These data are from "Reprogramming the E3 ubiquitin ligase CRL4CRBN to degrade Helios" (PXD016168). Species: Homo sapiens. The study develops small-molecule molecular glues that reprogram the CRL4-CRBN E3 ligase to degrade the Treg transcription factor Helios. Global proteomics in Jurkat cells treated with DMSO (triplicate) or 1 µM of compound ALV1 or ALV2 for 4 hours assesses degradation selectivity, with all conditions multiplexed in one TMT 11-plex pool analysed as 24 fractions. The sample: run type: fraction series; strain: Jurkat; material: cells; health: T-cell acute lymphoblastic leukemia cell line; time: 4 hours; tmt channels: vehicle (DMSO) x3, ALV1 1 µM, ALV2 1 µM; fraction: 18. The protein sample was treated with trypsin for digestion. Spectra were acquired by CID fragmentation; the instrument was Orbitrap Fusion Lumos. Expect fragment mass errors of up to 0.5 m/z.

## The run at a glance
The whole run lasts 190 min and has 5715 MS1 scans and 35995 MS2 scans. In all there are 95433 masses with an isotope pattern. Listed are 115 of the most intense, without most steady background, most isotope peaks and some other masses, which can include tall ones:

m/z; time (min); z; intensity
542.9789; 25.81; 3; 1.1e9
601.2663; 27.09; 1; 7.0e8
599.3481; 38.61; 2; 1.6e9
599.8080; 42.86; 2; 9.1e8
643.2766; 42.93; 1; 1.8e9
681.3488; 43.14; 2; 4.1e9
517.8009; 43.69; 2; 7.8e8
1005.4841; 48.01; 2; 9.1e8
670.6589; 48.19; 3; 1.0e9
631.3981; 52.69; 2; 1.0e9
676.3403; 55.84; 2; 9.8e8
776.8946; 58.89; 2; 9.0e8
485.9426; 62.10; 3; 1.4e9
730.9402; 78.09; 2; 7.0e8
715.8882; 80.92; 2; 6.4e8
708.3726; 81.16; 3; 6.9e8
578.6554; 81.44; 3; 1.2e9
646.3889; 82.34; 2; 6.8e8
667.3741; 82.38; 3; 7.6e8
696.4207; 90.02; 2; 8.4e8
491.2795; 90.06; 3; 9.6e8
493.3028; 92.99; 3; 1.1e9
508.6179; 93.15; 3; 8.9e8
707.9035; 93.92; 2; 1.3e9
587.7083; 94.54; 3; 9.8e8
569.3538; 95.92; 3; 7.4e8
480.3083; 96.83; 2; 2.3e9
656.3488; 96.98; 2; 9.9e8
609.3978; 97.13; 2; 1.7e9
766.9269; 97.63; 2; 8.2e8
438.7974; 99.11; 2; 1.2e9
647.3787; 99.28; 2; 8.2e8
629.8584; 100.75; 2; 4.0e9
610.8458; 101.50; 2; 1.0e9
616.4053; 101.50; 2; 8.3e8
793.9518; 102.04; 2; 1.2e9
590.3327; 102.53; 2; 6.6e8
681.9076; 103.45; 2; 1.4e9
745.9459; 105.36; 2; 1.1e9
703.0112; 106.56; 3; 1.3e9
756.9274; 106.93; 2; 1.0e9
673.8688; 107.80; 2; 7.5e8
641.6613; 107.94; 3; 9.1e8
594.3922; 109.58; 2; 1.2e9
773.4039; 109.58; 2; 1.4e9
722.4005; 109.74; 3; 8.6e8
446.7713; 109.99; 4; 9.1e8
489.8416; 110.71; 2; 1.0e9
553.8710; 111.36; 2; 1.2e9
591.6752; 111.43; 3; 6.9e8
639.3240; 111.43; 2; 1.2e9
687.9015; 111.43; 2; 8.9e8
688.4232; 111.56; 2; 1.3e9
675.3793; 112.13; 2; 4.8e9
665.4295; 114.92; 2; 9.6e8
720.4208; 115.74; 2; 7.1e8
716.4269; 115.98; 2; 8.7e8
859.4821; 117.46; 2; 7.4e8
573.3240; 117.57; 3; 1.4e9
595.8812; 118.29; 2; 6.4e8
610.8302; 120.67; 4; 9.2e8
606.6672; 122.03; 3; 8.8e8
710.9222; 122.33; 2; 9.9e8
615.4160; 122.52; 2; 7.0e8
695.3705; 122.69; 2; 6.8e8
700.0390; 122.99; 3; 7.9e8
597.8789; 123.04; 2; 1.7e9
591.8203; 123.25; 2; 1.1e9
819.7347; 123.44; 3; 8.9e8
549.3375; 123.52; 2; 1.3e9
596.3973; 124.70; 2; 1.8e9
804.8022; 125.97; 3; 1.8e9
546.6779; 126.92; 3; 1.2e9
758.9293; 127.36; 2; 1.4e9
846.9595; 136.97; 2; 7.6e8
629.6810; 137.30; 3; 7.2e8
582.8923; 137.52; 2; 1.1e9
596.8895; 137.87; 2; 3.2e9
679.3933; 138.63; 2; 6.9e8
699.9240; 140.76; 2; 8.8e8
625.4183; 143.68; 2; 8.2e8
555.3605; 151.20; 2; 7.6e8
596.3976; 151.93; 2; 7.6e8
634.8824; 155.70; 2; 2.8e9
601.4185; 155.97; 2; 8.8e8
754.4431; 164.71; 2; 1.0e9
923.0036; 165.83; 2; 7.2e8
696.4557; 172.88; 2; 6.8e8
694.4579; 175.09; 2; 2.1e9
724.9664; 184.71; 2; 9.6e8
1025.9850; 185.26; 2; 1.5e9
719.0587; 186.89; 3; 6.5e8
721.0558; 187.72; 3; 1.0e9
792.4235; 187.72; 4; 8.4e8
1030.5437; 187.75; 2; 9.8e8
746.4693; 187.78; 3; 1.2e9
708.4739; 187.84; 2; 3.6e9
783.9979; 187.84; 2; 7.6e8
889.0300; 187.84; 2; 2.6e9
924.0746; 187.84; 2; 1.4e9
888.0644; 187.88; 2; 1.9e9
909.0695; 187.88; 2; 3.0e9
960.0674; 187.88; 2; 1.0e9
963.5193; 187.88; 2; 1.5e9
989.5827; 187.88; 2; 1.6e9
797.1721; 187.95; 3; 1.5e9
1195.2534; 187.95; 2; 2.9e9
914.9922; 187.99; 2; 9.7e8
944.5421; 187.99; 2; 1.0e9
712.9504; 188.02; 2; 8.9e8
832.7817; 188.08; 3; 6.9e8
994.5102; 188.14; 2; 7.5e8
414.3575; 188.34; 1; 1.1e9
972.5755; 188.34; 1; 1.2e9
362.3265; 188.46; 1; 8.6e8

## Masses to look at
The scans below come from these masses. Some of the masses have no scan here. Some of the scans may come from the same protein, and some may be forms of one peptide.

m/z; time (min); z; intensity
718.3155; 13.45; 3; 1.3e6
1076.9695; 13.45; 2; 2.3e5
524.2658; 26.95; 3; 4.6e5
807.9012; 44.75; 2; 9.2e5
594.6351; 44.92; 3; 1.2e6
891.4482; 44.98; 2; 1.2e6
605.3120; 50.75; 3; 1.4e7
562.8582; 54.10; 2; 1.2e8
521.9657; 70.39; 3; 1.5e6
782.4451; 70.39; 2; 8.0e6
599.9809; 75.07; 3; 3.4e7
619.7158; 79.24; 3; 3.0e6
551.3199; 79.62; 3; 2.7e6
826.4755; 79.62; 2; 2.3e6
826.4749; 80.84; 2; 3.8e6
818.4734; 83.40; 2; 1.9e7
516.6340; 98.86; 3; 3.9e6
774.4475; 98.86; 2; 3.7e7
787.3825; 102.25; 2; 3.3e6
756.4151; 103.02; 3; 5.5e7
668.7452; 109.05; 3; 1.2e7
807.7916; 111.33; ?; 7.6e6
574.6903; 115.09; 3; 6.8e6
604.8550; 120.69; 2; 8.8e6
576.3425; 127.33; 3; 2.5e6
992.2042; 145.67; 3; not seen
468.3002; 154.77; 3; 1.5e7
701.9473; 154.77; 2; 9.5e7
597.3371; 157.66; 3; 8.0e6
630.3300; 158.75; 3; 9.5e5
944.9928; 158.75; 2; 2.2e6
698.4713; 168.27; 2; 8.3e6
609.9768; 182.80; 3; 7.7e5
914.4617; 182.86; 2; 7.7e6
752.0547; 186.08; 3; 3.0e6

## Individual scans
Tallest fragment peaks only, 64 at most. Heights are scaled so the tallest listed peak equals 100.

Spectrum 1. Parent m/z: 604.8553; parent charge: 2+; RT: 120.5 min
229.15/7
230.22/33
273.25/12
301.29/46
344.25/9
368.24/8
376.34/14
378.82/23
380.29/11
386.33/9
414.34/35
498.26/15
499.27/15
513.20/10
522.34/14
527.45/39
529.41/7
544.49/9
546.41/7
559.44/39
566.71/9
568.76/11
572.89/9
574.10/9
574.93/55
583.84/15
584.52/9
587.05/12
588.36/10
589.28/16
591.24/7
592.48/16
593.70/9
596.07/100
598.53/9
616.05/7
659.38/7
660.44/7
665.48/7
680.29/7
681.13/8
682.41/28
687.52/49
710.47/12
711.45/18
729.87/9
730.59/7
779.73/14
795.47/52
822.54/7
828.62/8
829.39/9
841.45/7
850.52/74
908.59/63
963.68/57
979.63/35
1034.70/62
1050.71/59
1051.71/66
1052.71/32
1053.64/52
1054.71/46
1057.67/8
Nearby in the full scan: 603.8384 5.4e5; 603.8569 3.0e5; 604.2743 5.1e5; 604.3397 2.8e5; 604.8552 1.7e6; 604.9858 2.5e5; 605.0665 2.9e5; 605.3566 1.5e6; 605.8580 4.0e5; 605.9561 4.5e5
Putative IDs:
1. (tmt)-AILC(cam)YIAR - 99%
Protein: Glutathione S-transferase Mu 4 (GSTM4, Q03013) (or a close relative)
Marked peaks: 229.15 is y2-NH3; 273.25 is a1; 301.29 is b1; 386.33 is a2; 414.34 is b2; 522.34 is y4; 527.45 is b3; 596.07 is precursor-H2O(2+); 665.48 is y5-NH3; 682.41 is y5; 687.52 is b4; 795.47 is y6; 822.54 is a5; 850.52 is b5; 908.59 is y7; 963.68 is b6; 1034.70 is b7

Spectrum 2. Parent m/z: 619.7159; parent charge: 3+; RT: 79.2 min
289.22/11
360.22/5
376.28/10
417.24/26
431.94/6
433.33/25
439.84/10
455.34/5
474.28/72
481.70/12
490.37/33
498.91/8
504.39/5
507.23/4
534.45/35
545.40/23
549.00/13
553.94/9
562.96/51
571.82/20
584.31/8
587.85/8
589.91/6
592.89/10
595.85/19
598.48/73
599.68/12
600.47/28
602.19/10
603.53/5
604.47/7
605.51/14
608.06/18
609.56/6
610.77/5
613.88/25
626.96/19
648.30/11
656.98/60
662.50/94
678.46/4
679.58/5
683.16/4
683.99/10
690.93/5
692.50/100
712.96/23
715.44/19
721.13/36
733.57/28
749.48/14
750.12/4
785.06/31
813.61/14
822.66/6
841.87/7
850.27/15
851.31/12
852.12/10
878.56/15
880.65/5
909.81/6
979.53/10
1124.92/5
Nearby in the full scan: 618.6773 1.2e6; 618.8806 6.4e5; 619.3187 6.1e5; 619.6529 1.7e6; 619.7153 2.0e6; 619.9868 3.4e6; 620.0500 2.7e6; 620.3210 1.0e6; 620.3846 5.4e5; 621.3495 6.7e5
Putative IDs:
1. (tmt)-RLPILSSQAGATGK(tmt) - 99%
Protein: Calcineurin-binding protein cabin-1 (CABIN1, Q9Y6J0)
Marked peaks: 376.28 is y1; 433.33 is y2; 455.34 is b6(2+); 498.91 is b7(2+); 534.45 is y3; 553.94 is b8-H2O(2+); 562.96 is b8(2+); 598.48 is b9(2+); 605.51 is y4; 613.88 is precursor-H2O(3+); 626.96 is b10(2+); 662.50 is y5; 692.50 is b4-NH3; 712.96 is b12(2+); 715.44 is y6-H2O; 733.57 is y6; 822.66 is b5; 909.81 is b6; 1124.92 is b8

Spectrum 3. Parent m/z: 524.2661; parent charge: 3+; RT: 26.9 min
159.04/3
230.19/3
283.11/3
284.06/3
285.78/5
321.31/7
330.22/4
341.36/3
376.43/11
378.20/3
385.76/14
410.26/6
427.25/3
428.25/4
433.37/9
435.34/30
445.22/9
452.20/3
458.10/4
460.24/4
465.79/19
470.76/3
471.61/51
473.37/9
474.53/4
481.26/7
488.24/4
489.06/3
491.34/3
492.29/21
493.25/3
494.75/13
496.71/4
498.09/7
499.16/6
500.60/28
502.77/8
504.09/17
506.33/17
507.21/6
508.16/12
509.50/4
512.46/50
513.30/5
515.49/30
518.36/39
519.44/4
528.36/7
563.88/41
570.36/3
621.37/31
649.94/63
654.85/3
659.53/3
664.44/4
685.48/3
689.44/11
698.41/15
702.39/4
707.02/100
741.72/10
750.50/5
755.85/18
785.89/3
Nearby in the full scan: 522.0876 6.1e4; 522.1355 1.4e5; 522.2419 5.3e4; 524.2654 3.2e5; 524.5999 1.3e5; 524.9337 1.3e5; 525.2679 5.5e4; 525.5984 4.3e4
Putative IDs:
1. ASNGDAWVEAHGK(tmt) - 99%
Protein: Stress-70 protein, mitochondrial (HSPA9, P38646)
Marked peaks: 330.22 is b4; 376.43 is y1; 385.76 is y5(2+); 433.37 is y2; 435.34 is y6(2+); 445.22 is b5; 465.79 is b9(2+); 471.61 is y11(3+); 492.29 is b10-H2O(2+); 518.36 is precursor-H2O(3+); 528.36 is y7(2+); 563.88 is y8(2+); 570.36 is y3; 621.37 is y9(2+); 649.94 is y10(2+); 702.39 is b7; 707.02 is y11(2+); 750.50 is y12(2+)

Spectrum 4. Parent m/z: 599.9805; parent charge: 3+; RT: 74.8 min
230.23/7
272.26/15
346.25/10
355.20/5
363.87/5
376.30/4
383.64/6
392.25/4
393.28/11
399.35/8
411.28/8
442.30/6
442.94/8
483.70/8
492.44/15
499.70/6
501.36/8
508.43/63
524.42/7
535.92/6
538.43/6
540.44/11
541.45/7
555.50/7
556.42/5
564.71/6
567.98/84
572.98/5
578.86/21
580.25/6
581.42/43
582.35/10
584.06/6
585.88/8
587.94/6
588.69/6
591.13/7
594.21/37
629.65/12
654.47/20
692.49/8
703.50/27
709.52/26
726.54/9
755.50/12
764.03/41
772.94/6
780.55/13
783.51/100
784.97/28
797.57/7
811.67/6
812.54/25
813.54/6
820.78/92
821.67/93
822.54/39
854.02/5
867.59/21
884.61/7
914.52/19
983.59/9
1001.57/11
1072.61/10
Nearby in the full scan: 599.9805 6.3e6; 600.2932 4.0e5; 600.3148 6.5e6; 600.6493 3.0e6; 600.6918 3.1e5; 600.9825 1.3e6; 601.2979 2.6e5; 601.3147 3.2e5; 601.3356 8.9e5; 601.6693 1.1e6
Putative IDs:
1. (tmt)-YFNEMSAQGLRPR - 99%
Protein: Coiled-coil domain-containing protein 6 (CCDC6, Q16204)
Marked peaks: 272.26 is y2; 363.87 is y6(2+); 393.28 is b1; 399.35 is y7(2+); 411.28 is y3-NH3; 442.94 is y8(2+); 492.44 is b6-H2O(2+); 501.36 is b6(2+); 508.43 is y9(2+); 524.42 is y4-NH3; 540.44 is b2; 572.98 is y10(2+); 581.42 is y5-NH3; 582.35 is y5-NH3+i; 594.21 is precursor-H2O(3+); 629.65 is b9(2+); 654.47 is b3; 703.50 is y12(2+); 709.52 is y6-NH3; 726.54 is y6; 764.03 is b11(2+); 780.55 is y7-NH3; 783.51 is b4; 797.57 is y7; 812.54 is b12(2+); 867.59 is y8-NH3; 884.61 is y8; 914.52 is b5; 983.59 is b6-H2O; 1001.57 is b6; 1072.61 is b7

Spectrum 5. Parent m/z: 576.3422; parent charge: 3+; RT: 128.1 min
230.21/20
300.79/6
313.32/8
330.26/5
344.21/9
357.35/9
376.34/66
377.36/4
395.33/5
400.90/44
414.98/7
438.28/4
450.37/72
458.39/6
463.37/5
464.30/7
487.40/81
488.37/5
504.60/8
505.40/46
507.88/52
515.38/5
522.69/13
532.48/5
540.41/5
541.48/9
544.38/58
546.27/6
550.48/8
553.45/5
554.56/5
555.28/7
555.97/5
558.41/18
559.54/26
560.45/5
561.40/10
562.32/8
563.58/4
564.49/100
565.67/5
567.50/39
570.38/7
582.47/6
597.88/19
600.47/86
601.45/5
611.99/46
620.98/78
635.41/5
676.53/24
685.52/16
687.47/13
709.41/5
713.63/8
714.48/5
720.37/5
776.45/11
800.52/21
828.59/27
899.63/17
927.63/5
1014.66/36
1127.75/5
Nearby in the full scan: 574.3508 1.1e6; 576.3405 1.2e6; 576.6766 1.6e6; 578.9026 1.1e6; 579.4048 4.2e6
Putative IDs:
1. (tmt)-SNQQLVDIIE(-h2o)K(tmt) - 75%
Protein: Proteasome activator complex subunit 3 (PSME3, P61289), if the peptide is right
Marked peaks: 300.79 is y3(2+); 357.35 is y4(2+); 376.34 is y1; 377.36 is y1+i; 400.90 is b5(2+); 414.98 is y5(2+); 450.37 is b6(2+); 464.30 is y6(2+); 487.40 is y2; 488.37 is y2+i; 507.88 is b7(2+); 564.49 is b8(2+); 582.47 is y3-H2O; 600.47 is y3; 601.45 is y3+i; 611.99 is b9-H2O(2+); 620.98 is b9(2+); 676.53 is b10(2+); 687.47 is b4; 713.63 is y4; 714.48 is y4+i; 800.52 is b5; 828.59 is y5; 899.63 is b6; 927.63 is y6; 1014.66 is b7; 1127.75 is b8

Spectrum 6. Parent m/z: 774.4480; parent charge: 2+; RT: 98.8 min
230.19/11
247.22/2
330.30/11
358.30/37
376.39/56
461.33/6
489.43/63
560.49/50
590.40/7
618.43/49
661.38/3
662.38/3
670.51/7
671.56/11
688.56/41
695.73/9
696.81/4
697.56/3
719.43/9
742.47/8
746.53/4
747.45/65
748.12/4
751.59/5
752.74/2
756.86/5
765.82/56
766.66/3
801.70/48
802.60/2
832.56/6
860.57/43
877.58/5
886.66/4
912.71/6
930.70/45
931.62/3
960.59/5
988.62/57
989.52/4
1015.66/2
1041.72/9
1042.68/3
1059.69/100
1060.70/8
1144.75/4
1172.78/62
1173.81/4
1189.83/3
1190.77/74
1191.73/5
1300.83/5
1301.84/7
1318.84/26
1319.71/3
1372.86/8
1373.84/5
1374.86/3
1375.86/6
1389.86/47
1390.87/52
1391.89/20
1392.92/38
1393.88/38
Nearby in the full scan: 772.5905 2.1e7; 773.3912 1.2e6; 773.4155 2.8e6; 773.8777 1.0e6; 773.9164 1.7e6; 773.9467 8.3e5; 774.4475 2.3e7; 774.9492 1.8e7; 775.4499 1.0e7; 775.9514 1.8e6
Putative IDs:
1. (tmt)-QMEELQALK(tmt) - 99%
Protein: Small kinetochore-associated protein (KNSTRN, Q9Y448)
Marked peaks: 330.30 is a1; 358.30 is b1; 376.39 is y1; 461.33 is a2; 489.43 is y2; 560.49 is y3; 590.40 is a3; 618.43 is b3; 670.51 is y4-H2O; 671.56 is y4-NH3; 688.56 is y4; 719.43 is a4; 747.45 is b4; 765.82 is precursor-H2O(2+); 801.70 is y5; 802.60 is y5+i; 832.56 is a5; 860.57 is b5; 912.71 is y6-H2O; 930.70 is y6; 931.62 is y6+i; 960.59 is a6; 988.62 is b6; 989.52 is b6+i; 1041.72 is y7-H2O or b7-H2O; 1059.69 is y7; 1060.70 is y7+i; 1144.75 is a8; 1172.78 is b8; 1190.77 is y8; 1191.73 is y8+i

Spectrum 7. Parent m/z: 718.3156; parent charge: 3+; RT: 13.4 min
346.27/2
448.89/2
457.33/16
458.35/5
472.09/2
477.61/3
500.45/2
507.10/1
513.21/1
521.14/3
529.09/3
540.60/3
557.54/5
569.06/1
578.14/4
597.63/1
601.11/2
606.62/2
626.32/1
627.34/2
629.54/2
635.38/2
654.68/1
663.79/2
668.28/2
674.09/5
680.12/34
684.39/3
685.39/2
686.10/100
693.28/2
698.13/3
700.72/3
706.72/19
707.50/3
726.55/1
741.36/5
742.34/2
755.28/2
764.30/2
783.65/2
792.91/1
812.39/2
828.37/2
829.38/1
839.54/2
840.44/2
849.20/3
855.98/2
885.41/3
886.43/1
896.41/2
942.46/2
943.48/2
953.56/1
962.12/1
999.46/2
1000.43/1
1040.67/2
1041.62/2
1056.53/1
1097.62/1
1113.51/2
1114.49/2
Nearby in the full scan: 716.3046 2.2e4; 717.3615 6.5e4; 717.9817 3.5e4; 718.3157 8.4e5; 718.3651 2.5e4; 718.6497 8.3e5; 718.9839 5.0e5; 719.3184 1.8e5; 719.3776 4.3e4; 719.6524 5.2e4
Putative IDs:
1. (tmt)-QVPGGGGGGGSGGGGGSGGGGS(ph)GGGR - 90%
Protein: Signal recognition particle subunit SRP68 (SRP68, Q9UHB9)
Marked peaks: 457.33 is b2; 458.35 is b2+i; 557.54 is y15(2+); 606.62 is b14(2+); 627.34 is y7; 684.39 is y8; 685.39 is y8+i; 686.10 is precursor-H3PO4(3+); 706.72 is b17(2+) or y20-NH3(2+); 741.36 is y9; 742.34 is y9+i; 885.41 is y11; 886.43 is y11+i; 942.46 is y12; 1040.67 is b11

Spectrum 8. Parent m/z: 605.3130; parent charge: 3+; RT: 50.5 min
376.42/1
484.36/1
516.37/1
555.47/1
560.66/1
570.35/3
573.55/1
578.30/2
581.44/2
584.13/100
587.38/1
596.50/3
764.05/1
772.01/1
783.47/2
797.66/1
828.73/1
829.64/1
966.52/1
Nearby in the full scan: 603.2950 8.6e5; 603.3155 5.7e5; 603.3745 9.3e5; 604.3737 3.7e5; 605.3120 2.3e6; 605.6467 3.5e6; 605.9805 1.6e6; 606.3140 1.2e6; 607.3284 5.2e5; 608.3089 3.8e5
Putative IDs:
1. (tmt)-YFNEM(ox)SAQGLRPR - 90%
Protein: Coiled-coil domain-containing protein 6 (CCDC6, Q16204)
Marked peaks: 783.47 is b4

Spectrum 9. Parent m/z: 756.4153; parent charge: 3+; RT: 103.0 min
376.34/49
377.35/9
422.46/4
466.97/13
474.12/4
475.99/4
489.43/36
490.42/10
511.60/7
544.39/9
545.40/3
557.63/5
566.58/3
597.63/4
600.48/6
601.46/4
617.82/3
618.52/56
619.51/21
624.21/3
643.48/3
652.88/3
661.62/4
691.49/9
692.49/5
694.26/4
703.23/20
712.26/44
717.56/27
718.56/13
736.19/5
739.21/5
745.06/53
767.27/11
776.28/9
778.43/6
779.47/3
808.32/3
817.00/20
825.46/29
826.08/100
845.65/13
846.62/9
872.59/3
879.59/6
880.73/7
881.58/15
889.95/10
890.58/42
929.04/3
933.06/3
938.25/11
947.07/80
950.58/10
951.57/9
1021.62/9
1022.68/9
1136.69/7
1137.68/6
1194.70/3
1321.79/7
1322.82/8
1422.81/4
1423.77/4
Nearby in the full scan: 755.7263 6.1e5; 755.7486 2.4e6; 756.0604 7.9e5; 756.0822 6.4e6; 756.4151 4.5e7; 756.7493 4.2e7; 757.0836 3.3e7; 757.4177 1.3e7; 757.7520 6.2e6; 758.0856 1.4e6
Putative IDs:
1. (tmt)-SQVFSTAADGQTQVEIK(tmt) - 99%
Protein: Stress-70 protein, mitochondrial (HSPA9, P38646)
Marked peaks: 376.34 is y1; 377.35 is y1+i; 489.43 is y2; 490.42 is y2+i; 511.60 is b8(2+); 544.39 is b3; 545.40 is b3+i; 566.58 is y8(2+); 597.63 is b10(2+); 600.48 is y3-H2O; 618.52 is y3; 619.51 is y3+i; 624.21 is y9(2+); 661.62 is b11(2+); 691.49 is b4; 692.49 is b4+i; 703.23 is b12-H2O(2+); 712.26 is b12(2+); 717.56 is y4; 718.56 is y4+i; 776.28 is b13(2+); 778.43 is b5; 779.47 is b5+i; 825.46 is b14(2+); 845.65 is y5; 846.62 is y5+i; 879.59 is b6; 889.95 is b15(2+); 950.58 is b7; 1021.62 is b8; 1136.69 is b9; 1321.79 is b11; 1422.81 is b12; 1423.77 is b12+i

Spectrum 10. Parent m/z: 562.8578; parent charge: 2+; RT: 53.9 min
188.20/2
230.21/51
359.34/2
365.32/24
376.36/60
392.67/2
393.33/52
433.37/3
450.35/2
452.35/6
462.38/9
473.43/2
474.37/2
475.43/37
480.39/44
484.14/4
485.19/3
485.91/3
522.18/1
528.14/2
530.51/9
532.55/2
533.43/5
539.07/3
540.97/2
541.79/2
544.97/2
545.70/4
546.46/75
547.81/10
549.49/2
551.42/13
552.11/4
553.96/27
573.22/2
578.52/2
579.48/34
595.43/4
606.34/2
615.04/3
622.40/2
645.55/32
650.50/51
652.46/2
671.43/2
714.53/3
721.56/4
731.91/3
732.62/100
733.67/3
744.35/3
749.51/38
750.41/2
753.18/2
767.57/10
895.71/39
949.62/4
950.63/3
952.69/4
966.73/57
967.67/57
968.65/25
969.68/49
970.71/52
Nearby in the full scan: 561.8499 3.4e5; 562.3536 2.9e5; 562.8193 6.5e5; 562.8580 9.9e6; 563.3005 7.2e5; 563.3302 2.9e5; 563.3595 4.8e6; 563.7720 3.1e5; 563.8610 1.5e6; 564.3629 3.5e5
Putative IDs: no confident match

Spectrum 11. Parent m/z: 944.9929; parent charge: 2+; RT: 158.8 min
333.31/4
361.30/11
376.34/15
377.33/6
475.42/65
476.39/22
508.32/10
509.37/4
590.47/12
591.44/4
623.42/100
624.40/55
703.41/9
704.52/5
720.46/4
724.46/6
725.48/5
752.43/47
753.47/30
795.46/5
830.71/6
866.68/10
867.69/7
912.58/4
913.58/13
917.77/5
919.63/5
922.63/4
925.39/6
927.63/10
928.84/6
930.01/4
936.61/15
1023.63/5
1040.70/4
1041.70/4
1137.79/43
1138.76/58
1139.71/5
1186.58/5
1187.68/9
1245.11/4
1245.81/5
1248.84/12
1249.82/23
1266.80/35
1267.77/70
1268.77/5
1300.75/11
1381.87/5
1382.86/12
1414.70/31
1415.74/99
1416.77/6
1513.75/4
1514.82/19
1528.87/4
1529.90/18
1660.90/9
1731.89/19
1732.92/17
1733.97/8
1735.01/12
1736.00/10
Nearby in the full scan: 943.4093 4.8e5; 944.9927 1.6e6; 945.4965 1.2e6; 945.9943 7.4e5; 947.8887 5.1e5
Putative IDs:
1. (tmt)-MFDEPSSYLDVK(tmt) - 99%
Protein: ATP-binding cassette sub-family E member 1 (ABCE1, P61221)
Marked peaks: 333.31 is a1; 361.30 is b1; 376.34 is y1; 475.42 is y2; 476.39 is y2+i; 508.32 is b2; 509.37 is b2+i; 590.47 is y3; 591.44 is y3+i; 623.42 is b3; 624.40 is b3+i; 703.41 is y4; 704.52 is y4+i; 724.46 is a4; 752.43 is b4; 866.68 is y5; 1040.70 is y7; 1137.79 is y8; 1186.58 is b8; 1248.84 is y9-H2O; 1249.82 is y9-NH3; 1266.80 is y9; 1381.87 is y10; 1414.70 is b10; 1513.75 is b11; 1528.87 is y11

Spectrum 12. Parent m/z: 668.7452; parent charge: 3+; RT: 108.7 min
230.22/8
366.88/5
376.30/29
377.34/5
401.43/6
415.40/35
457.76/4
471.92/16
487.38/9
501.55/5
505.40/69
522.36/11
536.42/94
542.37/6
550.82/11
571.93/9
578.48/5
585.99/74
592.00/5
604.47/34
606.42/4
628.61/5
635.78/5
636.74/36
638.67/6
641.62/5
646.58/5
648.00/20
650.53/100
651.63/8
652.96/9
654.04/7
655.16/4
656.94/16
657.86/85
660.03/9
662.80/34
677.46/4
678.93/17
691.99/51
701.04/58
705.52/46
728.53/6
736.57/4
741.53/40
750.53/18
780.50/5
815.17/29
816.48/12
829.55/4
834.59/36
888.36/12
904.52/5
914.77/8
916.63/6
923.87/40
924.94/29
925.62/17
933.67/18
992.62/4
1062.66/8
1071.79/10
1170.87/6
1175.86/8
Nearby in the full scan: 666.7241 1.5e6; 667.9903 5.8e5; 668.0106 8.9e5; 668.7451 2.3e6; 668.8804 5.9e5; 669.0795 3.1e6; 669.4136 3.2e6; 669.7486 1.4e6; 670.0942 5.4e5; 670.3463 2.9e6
Putative IDs:
1. (tmt)-K(tmt)LELEVETVEK(tmt) - 99%
Protein: Protein HIRA (HIRA, P54198)
Marked peaks: 376.30 is y1; 377.34 is y1+i; 415.40 is b3(2+); 471.92 is b4(2+); 487.38 is y2-H2O; 505.40 is y2; 536.42 is b5(2+); 585.99 is b6(2+); 604.47 is y3; 641.62 is b7-H2O(2+); 650.53 is b7(2+); 652.96 is y9(2+); 662.80 is precursor-H2O(3+); 691.99 is b8-H2O(2+); 701.04 is b8(2+); 705.52 is y4; 741.53 is b9-H2O(2+); 750.53 is b9(2+); 815.17 is b10(2+); 829.55 is b3; 834.59 is y5; 916.63 is y6-NH3; 925.62 is b4-NH3; 933.67 is y6; 1062.66 is y7; 1071.79 is b5; 1170.87 is b6; 1175.86 is y8

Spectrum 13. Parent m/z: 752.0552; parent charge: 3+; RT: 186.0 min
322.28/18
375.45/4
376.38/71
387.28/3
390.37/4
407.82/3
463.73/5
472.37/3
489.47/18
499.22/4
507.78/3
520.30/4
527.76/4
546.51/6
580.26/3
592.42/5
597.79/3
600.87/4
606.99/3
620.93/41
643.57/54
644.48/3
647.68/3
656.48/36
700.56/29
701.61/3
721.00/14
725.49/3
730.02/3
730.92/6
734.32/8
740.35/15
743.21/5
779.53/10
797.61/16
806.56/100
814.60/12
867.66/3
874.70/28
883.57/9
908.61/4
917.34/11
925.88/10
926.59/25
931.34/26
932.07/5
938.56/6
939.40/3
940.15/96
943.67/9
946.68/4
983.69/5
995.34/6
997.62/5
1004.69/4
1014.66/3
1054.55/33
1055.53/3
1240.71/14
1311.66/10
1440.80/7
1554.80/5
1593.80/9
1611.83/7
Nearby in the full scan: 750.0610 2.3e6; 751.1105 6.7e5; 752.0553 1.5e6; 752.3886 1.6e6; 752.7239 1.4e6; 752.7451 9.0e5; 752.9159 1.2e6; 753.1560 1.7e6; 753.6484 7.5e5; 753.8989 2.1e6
Putative IDs:
1. (tmt)-QC(cam)NFFQWAENGPGIK(tmt) - 99%
Protein: Endonuclease 8-like 3 (NEIL3, Q8TAT5)
Marked peaks: 322.28 is y4(2+); 376.38 is y1; 407.82 is y6(2+); 489.47 is y2; 546.51 is y3; 600.87 is y9(2+); 620.93 is b7(2+); 643.57 is y4; 644.48 is y4+i; 656.48 is b8(2+); 700.56 is y5; 701.61 is y5+i; 721.00 is b9(2+); 779.53 is b4; 797.61 is y6-NH3 or b11-H2O(2+); 806.56 is b11(2+); 814.60 is y6; 874.70 is b13-H2O(2+); 883.57 is b13(2+); 908.61 is b5-H2O; 926.59 is b5 or y7-NH3; 931.34 is b14-H2O(2+); 940.15 is b14(2+); 943.67 is y7; 997.62 is y8-NH3; 1014.66 is y8; 1054.55 is b6; 1055.53 is b6+i; 1240.71 is b7; 1311.66 is b8; 1440.80 is b9; 1554.80 is b10; 1593.80 is b11-H2O; 1611.83 is b11

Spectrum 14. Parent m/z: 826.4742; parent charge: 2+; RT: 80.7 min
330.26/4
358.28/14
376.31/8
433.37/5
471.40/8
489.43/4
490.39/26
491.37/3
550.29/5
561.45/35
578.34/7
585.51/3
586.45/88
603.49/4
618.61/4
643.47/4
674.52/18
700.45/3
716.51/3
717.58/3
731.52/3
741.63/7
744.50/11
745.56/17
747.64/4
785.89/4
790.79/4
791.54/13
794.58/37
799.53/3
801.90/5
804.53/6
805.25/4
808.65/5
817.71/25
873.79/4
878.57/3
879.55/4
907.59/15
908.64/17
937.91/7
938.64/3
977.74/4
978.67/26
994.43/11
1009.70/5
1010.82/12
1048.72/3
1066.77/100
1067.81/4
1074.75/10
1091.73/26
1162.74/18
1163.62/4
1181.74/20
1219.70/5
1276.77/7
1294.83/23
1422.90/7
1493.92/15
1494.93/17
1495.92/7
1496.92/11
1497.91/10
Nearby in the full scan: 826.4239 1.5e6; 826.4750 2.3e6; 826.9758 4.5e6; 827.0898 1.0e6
Putative IDs:
1. (tmt)-QLN(deam)GTYAIAGGK(tmt) - 99%
Protein: Tyrosine-protein kinase ZAP-70 (ZAP70, P43403)
Marked peaks: 330.26 is a1; 358.28 is b1; 376.31 is y1; 433.37 is y2; 471.40 is b2; 490.39 is y3; 491.37 is y3+i; 561.45 is y4; 586.45 is b3; 643.47 is b4; 674.52 is y5; 716.51 is a5; 744.50 is b5; 745.56 is y6; 817.71 is precursor-H2O(2+); 879.55 is a6; 907.59 is b6; 908.64 is y7; 978.67 is b7; 1009.70 is y8; 1048.72 is y9-H2O; 1066.77 is y9; 1067.81 is y9+i; 1074.75 is b8-NH3; 1091.73 is b8; 1162.74 is b9; 1181.74 is y10; 1219.70 is b10; 1294.83 is y11

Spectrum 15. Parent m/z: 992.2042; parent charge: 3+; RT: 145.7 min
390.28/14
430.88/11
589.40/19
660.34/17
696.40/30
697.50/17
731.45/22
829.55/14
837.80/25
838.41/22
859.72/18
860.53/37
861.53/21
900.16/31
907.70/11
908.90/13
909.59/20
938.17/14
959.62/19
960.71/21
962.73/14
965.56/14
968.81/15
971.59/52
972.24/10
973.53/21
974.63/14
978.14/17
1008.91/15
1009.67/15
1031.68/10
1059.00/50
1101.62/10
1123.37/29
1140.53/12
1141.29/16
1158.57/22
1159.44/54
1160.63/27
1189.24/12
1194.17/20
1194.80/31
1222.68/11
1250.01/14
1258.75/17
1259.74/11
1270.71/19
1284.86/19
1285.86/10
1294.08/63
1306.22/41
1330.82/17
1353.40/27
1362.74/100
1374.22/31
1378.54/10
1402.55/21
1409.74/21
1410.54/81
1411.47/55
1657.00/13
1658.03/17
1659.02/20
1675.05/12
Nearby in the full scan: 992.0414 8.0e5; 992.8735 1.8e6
Putative IDs:
1. (tmt)-C(cam)AQAAEVAATVPGAGVGNVGLRPPMVPR - 90%
Protein: Lysophosphatidylcholine acyltransferase 2 (LPCAT2, Q7L5N7)
Marked peaks: 390.28 is b1; 589.40 is b3; 660.34 is b4; 696.40 is y6; 697.50 is y6+i; 731.45 is b5; 837.80 is y17(2+); 860.53 is b6; 861.53 is b6+i; 959.62 is b7; 965.56 is y8; 973.53 is y20(2+); 1008.91 is y21(2+); 1101.62 is b9; 1140.53 is b22(2+); 1158.57 is y24(2+); 1657.00 is y17-NH3

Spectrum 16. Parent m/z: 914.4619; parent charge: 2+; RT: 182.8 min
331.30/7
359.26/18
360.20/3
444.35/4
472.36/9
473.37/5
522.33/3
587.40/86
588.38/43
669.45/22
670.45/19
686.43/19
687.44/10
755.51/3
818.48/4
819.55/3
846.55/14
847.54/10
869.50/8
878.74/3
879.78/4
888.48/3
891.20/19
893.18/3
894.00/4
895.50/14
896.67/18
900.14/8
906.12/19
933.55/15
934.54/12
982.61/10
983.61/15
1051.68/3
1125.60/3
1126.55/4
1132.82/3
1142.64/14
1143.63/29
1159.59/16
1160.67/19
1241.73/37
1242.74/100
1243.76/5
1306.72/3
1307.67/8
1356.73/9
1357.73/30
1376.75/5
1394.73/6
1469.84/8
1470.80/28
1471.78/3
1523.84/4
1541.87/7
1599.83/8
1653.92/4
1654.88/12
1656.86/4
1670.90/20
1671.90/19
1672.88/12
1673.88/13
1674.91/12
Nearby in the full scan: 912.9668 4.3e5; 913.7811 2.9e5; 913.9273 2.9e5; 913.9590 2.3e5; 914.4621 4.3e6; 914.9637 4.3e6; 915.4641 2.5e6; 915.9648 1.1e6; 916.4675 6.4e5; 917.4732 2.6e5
Putative IDs:
1. (tmt)-ELDVC(cam)SPEFSFLR - 99%
Protein: Endonuclease 8-like 3 (NEIL3, Q8TAT5)
Marked peaks: 331.30 is a1; 359.26 is b1; 360.20 is b1+i; 444.35 is a2; 472.36 is b2; 522.33 is y4; 587.40 is b3; 588.38 is b3+i; 669.45 is y5; 686.43 is b4; 687.44 is b4+i; 818.48 is a5; 846.55 is b5; 895.50 is y7; 933.55 is b6; 982.61 is y8; 1125.60 is y9-NH3; 1142.64 is y9; 1159.59 is b8; 1241.73 is y10; 1306.72 is b9; 1356.73 is y11; 1469.84 is y12; 1653.92 is b12

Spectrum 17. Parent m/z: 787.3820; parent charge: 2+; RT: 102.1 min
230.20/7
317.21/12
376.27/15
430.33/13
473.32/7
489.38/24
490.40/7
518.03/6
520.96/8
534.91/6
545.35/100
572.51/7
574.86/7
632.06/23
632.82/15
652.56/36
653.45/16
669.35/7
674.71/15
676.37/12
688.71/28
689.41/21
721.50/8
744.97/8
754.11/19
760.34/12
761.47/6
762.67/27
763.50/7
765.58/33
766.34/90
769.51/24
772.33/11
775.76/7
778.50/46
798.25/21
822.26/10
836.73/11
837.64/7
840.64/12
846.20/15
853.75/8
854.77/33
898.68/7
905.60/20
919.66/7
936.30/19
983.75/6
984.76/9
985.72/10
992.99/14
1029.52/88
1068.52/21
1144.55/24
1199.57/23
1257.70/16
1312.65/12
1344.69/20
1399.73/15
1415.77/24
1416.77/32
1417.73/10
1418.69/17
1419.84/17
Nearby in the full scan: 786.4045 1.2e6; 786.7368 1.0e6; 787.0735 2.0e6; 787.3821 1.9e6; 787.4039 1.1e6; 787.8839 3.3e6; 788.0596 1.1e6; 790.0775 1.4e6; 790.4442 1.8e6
Putative IDs:
1. (tmt)-SIDMDNYMLSR - 99%
Protein: Probable E3 ubiquitin-protein ligase HERC1 (HERC1, Q15751)
Marked peaks: 317.21 is b1; 430.33 is b2; 489.38 is y4-NH3; 490.40 is y4-NH3+i; 545.35 is b3; 669.35 is y5; 676.37 is b4; 778.50 is precursor-H2O(2+); 905.60 is b6; 1029.52 is y8; 1068.52 is b7; 1144.55 is y9; 1199.57 is b8; 1257.70 is y10; 1312.65 is b9; 1399.73 is b10

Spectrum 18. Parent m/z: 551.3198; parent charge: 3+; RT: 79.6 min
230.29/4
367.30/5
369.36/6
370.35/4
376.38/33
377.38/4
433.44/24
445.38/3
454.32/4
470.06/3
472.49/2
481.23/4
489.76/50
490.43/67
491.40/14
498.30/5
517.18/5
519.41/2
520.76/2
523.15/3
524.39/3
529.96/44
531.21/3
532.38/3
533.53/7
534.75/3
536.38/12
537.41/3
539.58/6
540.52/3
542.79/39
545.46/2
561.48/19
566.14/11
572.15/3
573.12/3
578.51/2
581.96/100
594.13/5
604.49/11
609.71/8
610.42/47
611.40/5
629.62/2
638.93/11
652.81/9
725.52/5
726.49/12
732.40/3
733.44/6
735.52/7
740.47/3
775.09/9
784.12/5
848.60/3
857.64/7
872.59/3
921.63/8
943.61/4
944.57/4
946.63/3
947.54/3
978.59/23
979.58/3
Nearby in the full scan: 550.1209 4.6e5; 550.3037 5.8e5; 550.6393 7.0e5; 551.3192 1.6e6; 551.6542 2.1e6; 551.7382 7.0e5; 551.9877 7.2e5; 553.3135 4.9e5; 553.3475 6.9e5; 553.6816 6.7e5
Same neutral mass as scan 14, at another charge. Recurring here: scan 14's b7, y1, y2, y3 and y4.
Putative IDs:
1. (tmt)-QLN(deam)GTYAIAGGK(tmt) - 90%
2. (tmt)-Q(deam)LNGTYAIAGGK(tmt) - 5%
Protein: Tyrosine-protein kinase ZAP-70 (ZAP70, P43403)
Marked peaks, assuming the first: 376.38 is y1; 377.38 is y1+i; 433.44 is y2; 489.76 is b7(2+); 490.43 is y3; 491.40 is y3+i; 561.48 is y4; 581.96 is b9(2+); 610.42 is b10(2+); 638.93 is b11(2+) or y11-H2O(2+); 726.49 is b5-H2O; 978.59 is b7; 979.58 is b7+i

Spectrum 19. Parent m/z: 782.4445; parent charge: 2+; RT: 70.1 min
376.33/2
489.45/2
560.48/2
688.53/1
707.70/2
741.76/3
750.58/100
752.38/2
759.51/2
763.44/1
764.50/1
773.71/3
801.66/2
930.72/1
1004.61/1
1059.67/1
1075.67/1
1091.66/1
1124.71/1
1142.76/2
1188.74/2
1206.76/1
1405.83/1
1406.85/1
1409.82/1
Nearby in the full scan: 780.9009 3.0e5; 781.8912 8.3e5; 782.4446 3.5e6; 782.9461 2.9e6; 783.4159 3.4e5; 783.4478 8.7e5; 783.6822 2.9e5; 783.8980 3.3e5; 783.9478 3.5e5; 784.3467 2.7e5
Against scan 6, the neutral mass is about 15.99 Da heavier. The peaks in common include that scan's y1, y2 and y3. Shifted by that mass: that scan's b4 to 763.44, b6 to 1004.61.
Putative IDs:
1. (tmt)-QM(ox)EELQALK(tmt) - 90%
Protein: Small kinetochore-associated protein (KNSTRN, Q9Y448)
Marked peaks: 376.33 is y1; 489.45 is y2; 560.48 is y3; 763.44 is b4; 773.71 is precursor-H2O(2+); 1004.61 is b6

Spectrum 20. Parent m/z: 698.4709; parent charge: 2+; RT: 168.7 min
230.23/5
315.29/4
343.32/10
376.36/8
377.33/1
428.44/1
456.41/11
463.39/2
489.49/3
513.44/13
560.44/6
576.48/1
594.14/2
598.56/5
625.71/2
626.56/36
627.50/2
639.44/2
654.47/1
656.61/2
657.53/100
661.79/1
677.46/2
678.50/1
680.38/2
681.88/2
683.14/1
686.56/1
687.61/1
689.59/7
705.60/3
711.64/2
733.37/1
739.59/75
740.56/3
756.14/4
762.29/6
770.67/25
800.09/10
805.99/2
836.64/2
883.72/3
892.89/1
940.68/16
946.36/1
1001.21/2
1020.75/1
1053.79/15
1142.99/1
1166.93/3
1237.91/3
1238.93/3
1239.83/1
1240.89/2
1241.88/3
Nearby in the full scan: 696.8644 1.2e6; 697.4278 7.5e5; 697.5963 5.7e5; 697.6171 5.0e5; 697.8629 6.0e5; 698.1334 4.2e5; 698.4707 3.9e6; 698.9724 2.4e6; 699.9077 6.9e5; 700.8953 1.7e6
Putative IDs:
1. (tmt)-ILGILPPSK(tmt) - 99%
Protein: E3 ubiquitin-protein ligase UBR4 (UBR4, Q5T4S7)
Marked peaks: 315.29 is a1; 343.32 is b1; 376.36 is y1; 377.33 is y1+i; 428.44 is a2; 456.41 is b2; 463.39 is y2; 513.44 is b3; 560.44 is y3; 598.56 is a4; 626.56 is b4; 627.50 is b4+i; 657.53 is y4; 689.59 is precursor-H2O(2+); 711.64 is a5; 739.59 is b5; 740.56 is b5+i; 770.67 is y5; 836.64 is b6; 883.72 is y6; 940.68 is y7; 1020.75 is b8; 1053.79 is y8

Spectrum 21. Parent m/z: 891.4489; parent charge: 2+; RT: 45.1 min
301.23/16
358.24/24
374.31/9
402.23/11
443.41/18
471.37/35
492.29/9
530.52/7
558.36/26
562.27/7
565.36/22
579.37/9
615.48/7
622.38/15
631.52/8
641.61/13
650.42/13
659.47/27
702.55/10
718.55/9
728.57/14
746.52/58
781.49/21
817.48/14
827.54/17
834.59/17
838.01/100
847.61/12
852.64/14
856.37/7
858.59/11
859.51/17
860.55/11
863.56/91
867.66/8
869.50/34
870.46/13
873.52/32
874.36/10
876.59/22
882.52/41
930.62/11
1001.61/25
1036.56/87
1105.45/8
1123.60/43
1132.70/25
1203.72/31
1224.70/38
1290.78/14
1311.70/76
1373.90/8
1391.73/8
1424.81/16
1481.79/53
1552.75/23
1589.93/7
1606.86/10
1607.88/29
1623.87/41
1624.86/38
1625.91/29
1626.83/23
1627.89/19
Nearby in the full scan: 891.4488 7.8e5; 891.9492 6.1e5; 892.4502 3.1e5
Putative IDs:
1. (tmt)-AGLSTSPSAMASTSER - 99%
Protein: Probable E3 ubiquitin-protein ligase HERC1 (HERC1, Q15751)
Marked peaks: 301.23 is b1; 358.24 is b2; 374.31 is y3-NH3; 443.41 is a3; 471.37 is b3; 492.29 is y4; 530.52 is a4; 558.36 is b4; 579.37 is y5; 631.52 is a5; 641.61 is b5-H2O; 650.42 is y6; 659.47 is b5; 718.55 is a6; 728.57 is b6-H2O; 746.52 is b6; 781.49 is y7; 882.52 is precursor-H2O(2+); 930.62 is b8; 1001.61 is b9; 1036.56 is y10; 1105.45 is y11-H2O; 1123.60 is y11; 1132.70 is b10; 1203.72 is b11; 1224.70 is y12; 1290.78 is b12; 1311.70 is y13; 1373.90 is b13-H2O; 1391.73 is b13; 1424.81 is y14; 1481.79 is y15; 1589.93 is b15-H2O; 1607.88 is b15

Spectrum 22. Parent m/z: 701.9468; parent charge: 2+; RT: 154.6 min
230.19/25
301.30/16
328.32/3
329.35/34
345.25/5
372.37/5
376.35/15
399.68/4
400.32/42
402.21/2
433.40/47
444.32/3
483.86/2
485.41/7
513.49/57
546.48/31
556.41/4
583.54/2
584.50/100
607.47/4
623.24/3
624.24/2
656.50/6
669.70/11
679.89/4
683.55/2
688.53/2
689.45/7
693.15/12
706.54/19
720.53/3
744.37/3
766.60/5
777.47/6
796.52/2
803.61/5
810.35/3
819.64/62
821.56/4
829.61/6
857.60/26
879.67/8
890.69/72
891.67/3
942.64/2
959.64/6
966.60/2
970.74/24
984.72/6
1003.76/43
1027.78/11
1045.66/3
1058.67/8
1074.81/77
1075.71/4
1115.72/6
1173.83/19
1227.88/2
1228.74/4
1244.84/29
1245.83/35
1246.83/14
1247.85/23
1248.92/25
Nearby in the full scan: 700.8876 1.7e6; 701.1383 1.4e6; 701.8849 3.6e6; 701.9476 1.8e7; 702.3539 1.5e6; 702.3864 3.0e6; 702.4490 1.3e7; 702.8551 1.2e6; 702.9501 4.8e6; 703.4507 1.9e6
Putative IDs:
1. (tmt)-VALALC(cam)LGK(tmt) - 99%
Protein: ATP-binding cassette sub-family E member 1 (ABCE1, P61221)
Marked peaks: 301.30 is a1; 329.35 is b1; 372.37 is a2; 376.35 is y1; 400.32 is b2; 433.40 is y2; 485.41 is a3; 513.49 is b3; 546.48 is y3; 584.50 is b4; 688.53 is y4-H2O; 689.45 is y4-NH3; 693.15 is precursor-H2O(2+); 706.54 is y4; 819.64 is y5; 829.61 is a6; 857.60 is b6; 890.69 is y6; 891.67 is y6+i; 970.74 is b7; 1003.76 is y7; 1027.78 is b8; 1074.81 is y8; 1075.71 is y8+i

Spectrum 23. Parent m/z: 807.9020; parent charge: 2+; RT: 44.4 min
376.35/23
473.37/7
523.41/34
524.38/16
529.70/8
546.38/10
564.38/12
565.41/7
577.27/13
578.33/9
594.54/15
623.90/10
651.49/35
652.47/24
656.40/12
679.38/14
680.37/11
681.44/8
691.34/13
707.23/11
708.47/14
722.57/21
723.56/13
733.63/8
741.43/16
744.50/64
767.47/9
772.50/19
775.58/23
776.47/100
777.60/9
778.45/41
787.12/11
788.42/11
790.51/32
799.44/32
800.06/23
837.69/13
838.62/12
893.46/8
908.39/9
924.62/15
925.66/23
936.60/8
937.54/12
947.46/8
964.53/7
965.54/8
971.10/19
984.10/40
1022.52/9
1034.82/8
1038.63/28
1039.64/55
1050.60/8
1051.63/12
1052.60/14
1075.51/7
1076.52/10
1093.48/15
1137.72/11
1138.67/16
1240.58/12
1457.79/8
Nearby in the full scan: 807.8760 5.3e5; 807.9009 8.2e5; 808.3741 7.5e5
Putative IDs:
1. YANEVNSDAGAFK(tmt) - 99%
Protein: Signal recognition particle subunit SRP68 (SRP68, Q9UHB9)
Marked peaks: 376.35 is y1; 523.41 is y2; 577.27 is b5; 594.54 is y3; 651.49 is y4; 691.34 is b6; 722.57 is y5; 778.45 is b7; 837.69 is y6; 893.46 is b8; 924.62 is y7; 936.60 is a9; 947.46 is b9-NH3; 964.53 is b9; 1038.63 is y8; 1075.51 is b11-NH3; 1137.72 is y9

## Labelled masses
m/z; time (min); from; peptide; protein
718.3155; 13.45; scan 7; (tmt)-QVPGGGGGGGSGGGGGSGGGGS(ph)GGGR; SRP68
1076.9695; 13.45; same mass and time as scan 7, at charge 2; (tmt)-QVPGGGGGGGSGGGGGSGGGGS(ph)GGGR; SRP68
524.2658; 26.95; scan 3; ASNGDAWVEAHGK(tmt); HSPA9
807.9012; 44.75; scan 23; YANEVNSDAGAFK(tmt); SRP68
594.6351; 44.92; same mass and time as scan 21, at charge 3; (tmt)-AGLSTSPSAMASTSER; HERC1
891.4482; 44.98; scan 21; (tmt)-AGLSTSPSAMASTSER; HERC1
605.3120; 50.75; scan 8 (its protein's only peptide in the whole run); (tmt)-YFNEM(ox)SAQGLRPR; CCDC6 (rests on one peptide)
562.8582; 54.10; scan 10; unassigned; -
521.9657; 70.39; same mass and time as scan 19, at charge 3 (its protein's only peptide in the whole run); (tmt)-QM(ox)EELQALK(tmt); KNSTRN (rests on one peptide)
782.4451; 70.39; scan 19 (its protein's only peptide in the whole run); (tmt)-QM(ox)EELQALK(tmt); KNSTRN (rests on one peptide)
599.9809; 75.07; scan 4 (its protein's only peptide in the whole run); (tmt)-YFNEMSAQGLRPR; CCDC6 (rests on one peptide)
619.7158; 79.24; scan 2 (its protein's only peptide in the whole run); (tmt)-RLPILSSQAGATGK(tmt); CABIN1 (rests on one peptide)
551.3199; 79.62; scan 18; (tmt)-QLN(deam)GTYAIAGGK(tmt) (site uncertain); ZAP70
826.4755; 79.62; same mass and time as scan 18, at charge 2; (tmt)-QLN(deam)GTYAIAGGK(tmt) (site uncertain); ZAP70
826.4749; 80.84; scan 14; (tmt)-QLN(deam)GTYAIAGGK(tmt); ZAP70
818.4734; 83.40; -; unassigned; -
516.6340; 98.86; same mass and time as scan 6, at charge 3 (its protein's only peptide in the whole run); (tmt)-QMEELQALK(tmt); KNSTRN (rests on one peptide)
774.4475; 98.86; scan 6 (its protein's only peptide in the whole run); (tmt)-QMEELQALK(tmt); KNSTRN (rests on one peptide)
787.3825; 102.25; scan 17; (tmt)-SIDMDNYMLSR; HERC1
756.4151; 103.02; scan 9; (tmt)-SQVFSTAADGQTQVEIK(tmt); HSPA9
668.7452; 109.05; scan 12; (tmt)-K(tmt)LELEVETVEK(tmt); HIRA
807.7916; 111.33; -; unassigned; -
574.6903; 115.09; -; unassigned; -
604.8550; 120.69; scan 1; (tmt)-AILC(cam)YIAR; GSTM4 (or a close relative)
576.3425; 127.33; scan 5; (tmt)-SNQQLVDIIE(-h2o)K(tmt) (uncertain); PSME3, if the peptide is right
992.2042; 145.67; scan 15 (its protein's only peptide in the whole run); (tmt)-C(cam)AQAAEVAATVPGAGVGNVGLRPPMVPR; LPCAT2 (rests on one peptide)
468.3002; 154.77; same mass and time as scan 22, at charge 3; (tmt)-VALALC(cam)LGK(tmt); ABCE1
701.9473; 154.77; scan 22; (tmt)-VALALC(cam)LGK(tmt); ABCE1
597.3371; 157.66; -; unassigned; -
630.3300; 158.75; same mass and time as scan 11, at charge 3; (tmt)-MFDEPSSYLDVK(tmt); ABCE1
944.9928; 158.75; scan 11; (tmt)-MFDEPSSYLDVK(tmt); ABCE1
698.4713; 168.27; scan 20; (tmt)-ILGILPPSK(tmt); UBR4
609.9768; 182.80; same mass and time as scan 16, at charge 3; (tmt)-ELDVC(cam)SPEFSFLR; NEIL3
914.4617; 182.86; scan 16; (tmt)-ELDVC(cam)SPEFSFLR; NEIL3
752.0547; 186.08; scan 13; (tmt)-QC(cam)NFFQWAENGPGIK(tmt); NEIL3

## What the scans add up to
- Scans 3 and 9: 2 peptides of Stress-70 protein, mitochondrial (HSPA9, P38646). These scans cover residues 147-159 and 469-485 of its 679 residues.
- Scans 7 and 23: 2 peptides of Signal recognition particle subunit SRP68 (SRP68, Q9UHB9). These scans cover residues 6-31 and 492-504 of its 627 residues.
- Scans 11 and 22: 2 peptides of ATP-binding cassette sub-family E member 1 (ABCE1, P61221). These scans cover residues 239-250 and 470-478 of its 599 residues.
- Scans 13 and 16: 2 peptides of Endonuclease 8-like 3 (NEIL3, Q8TAT5). These scans cover residues 152-164 and 586-600 of its 605 residues.
- Scans 17 and 21: 2 peptides of Probable E3 ubiquitin-protein ligase HERC1 (HERC1, Q15751). These scans cover residues 3233-3248 and 4839-4849 of its 4861 residues.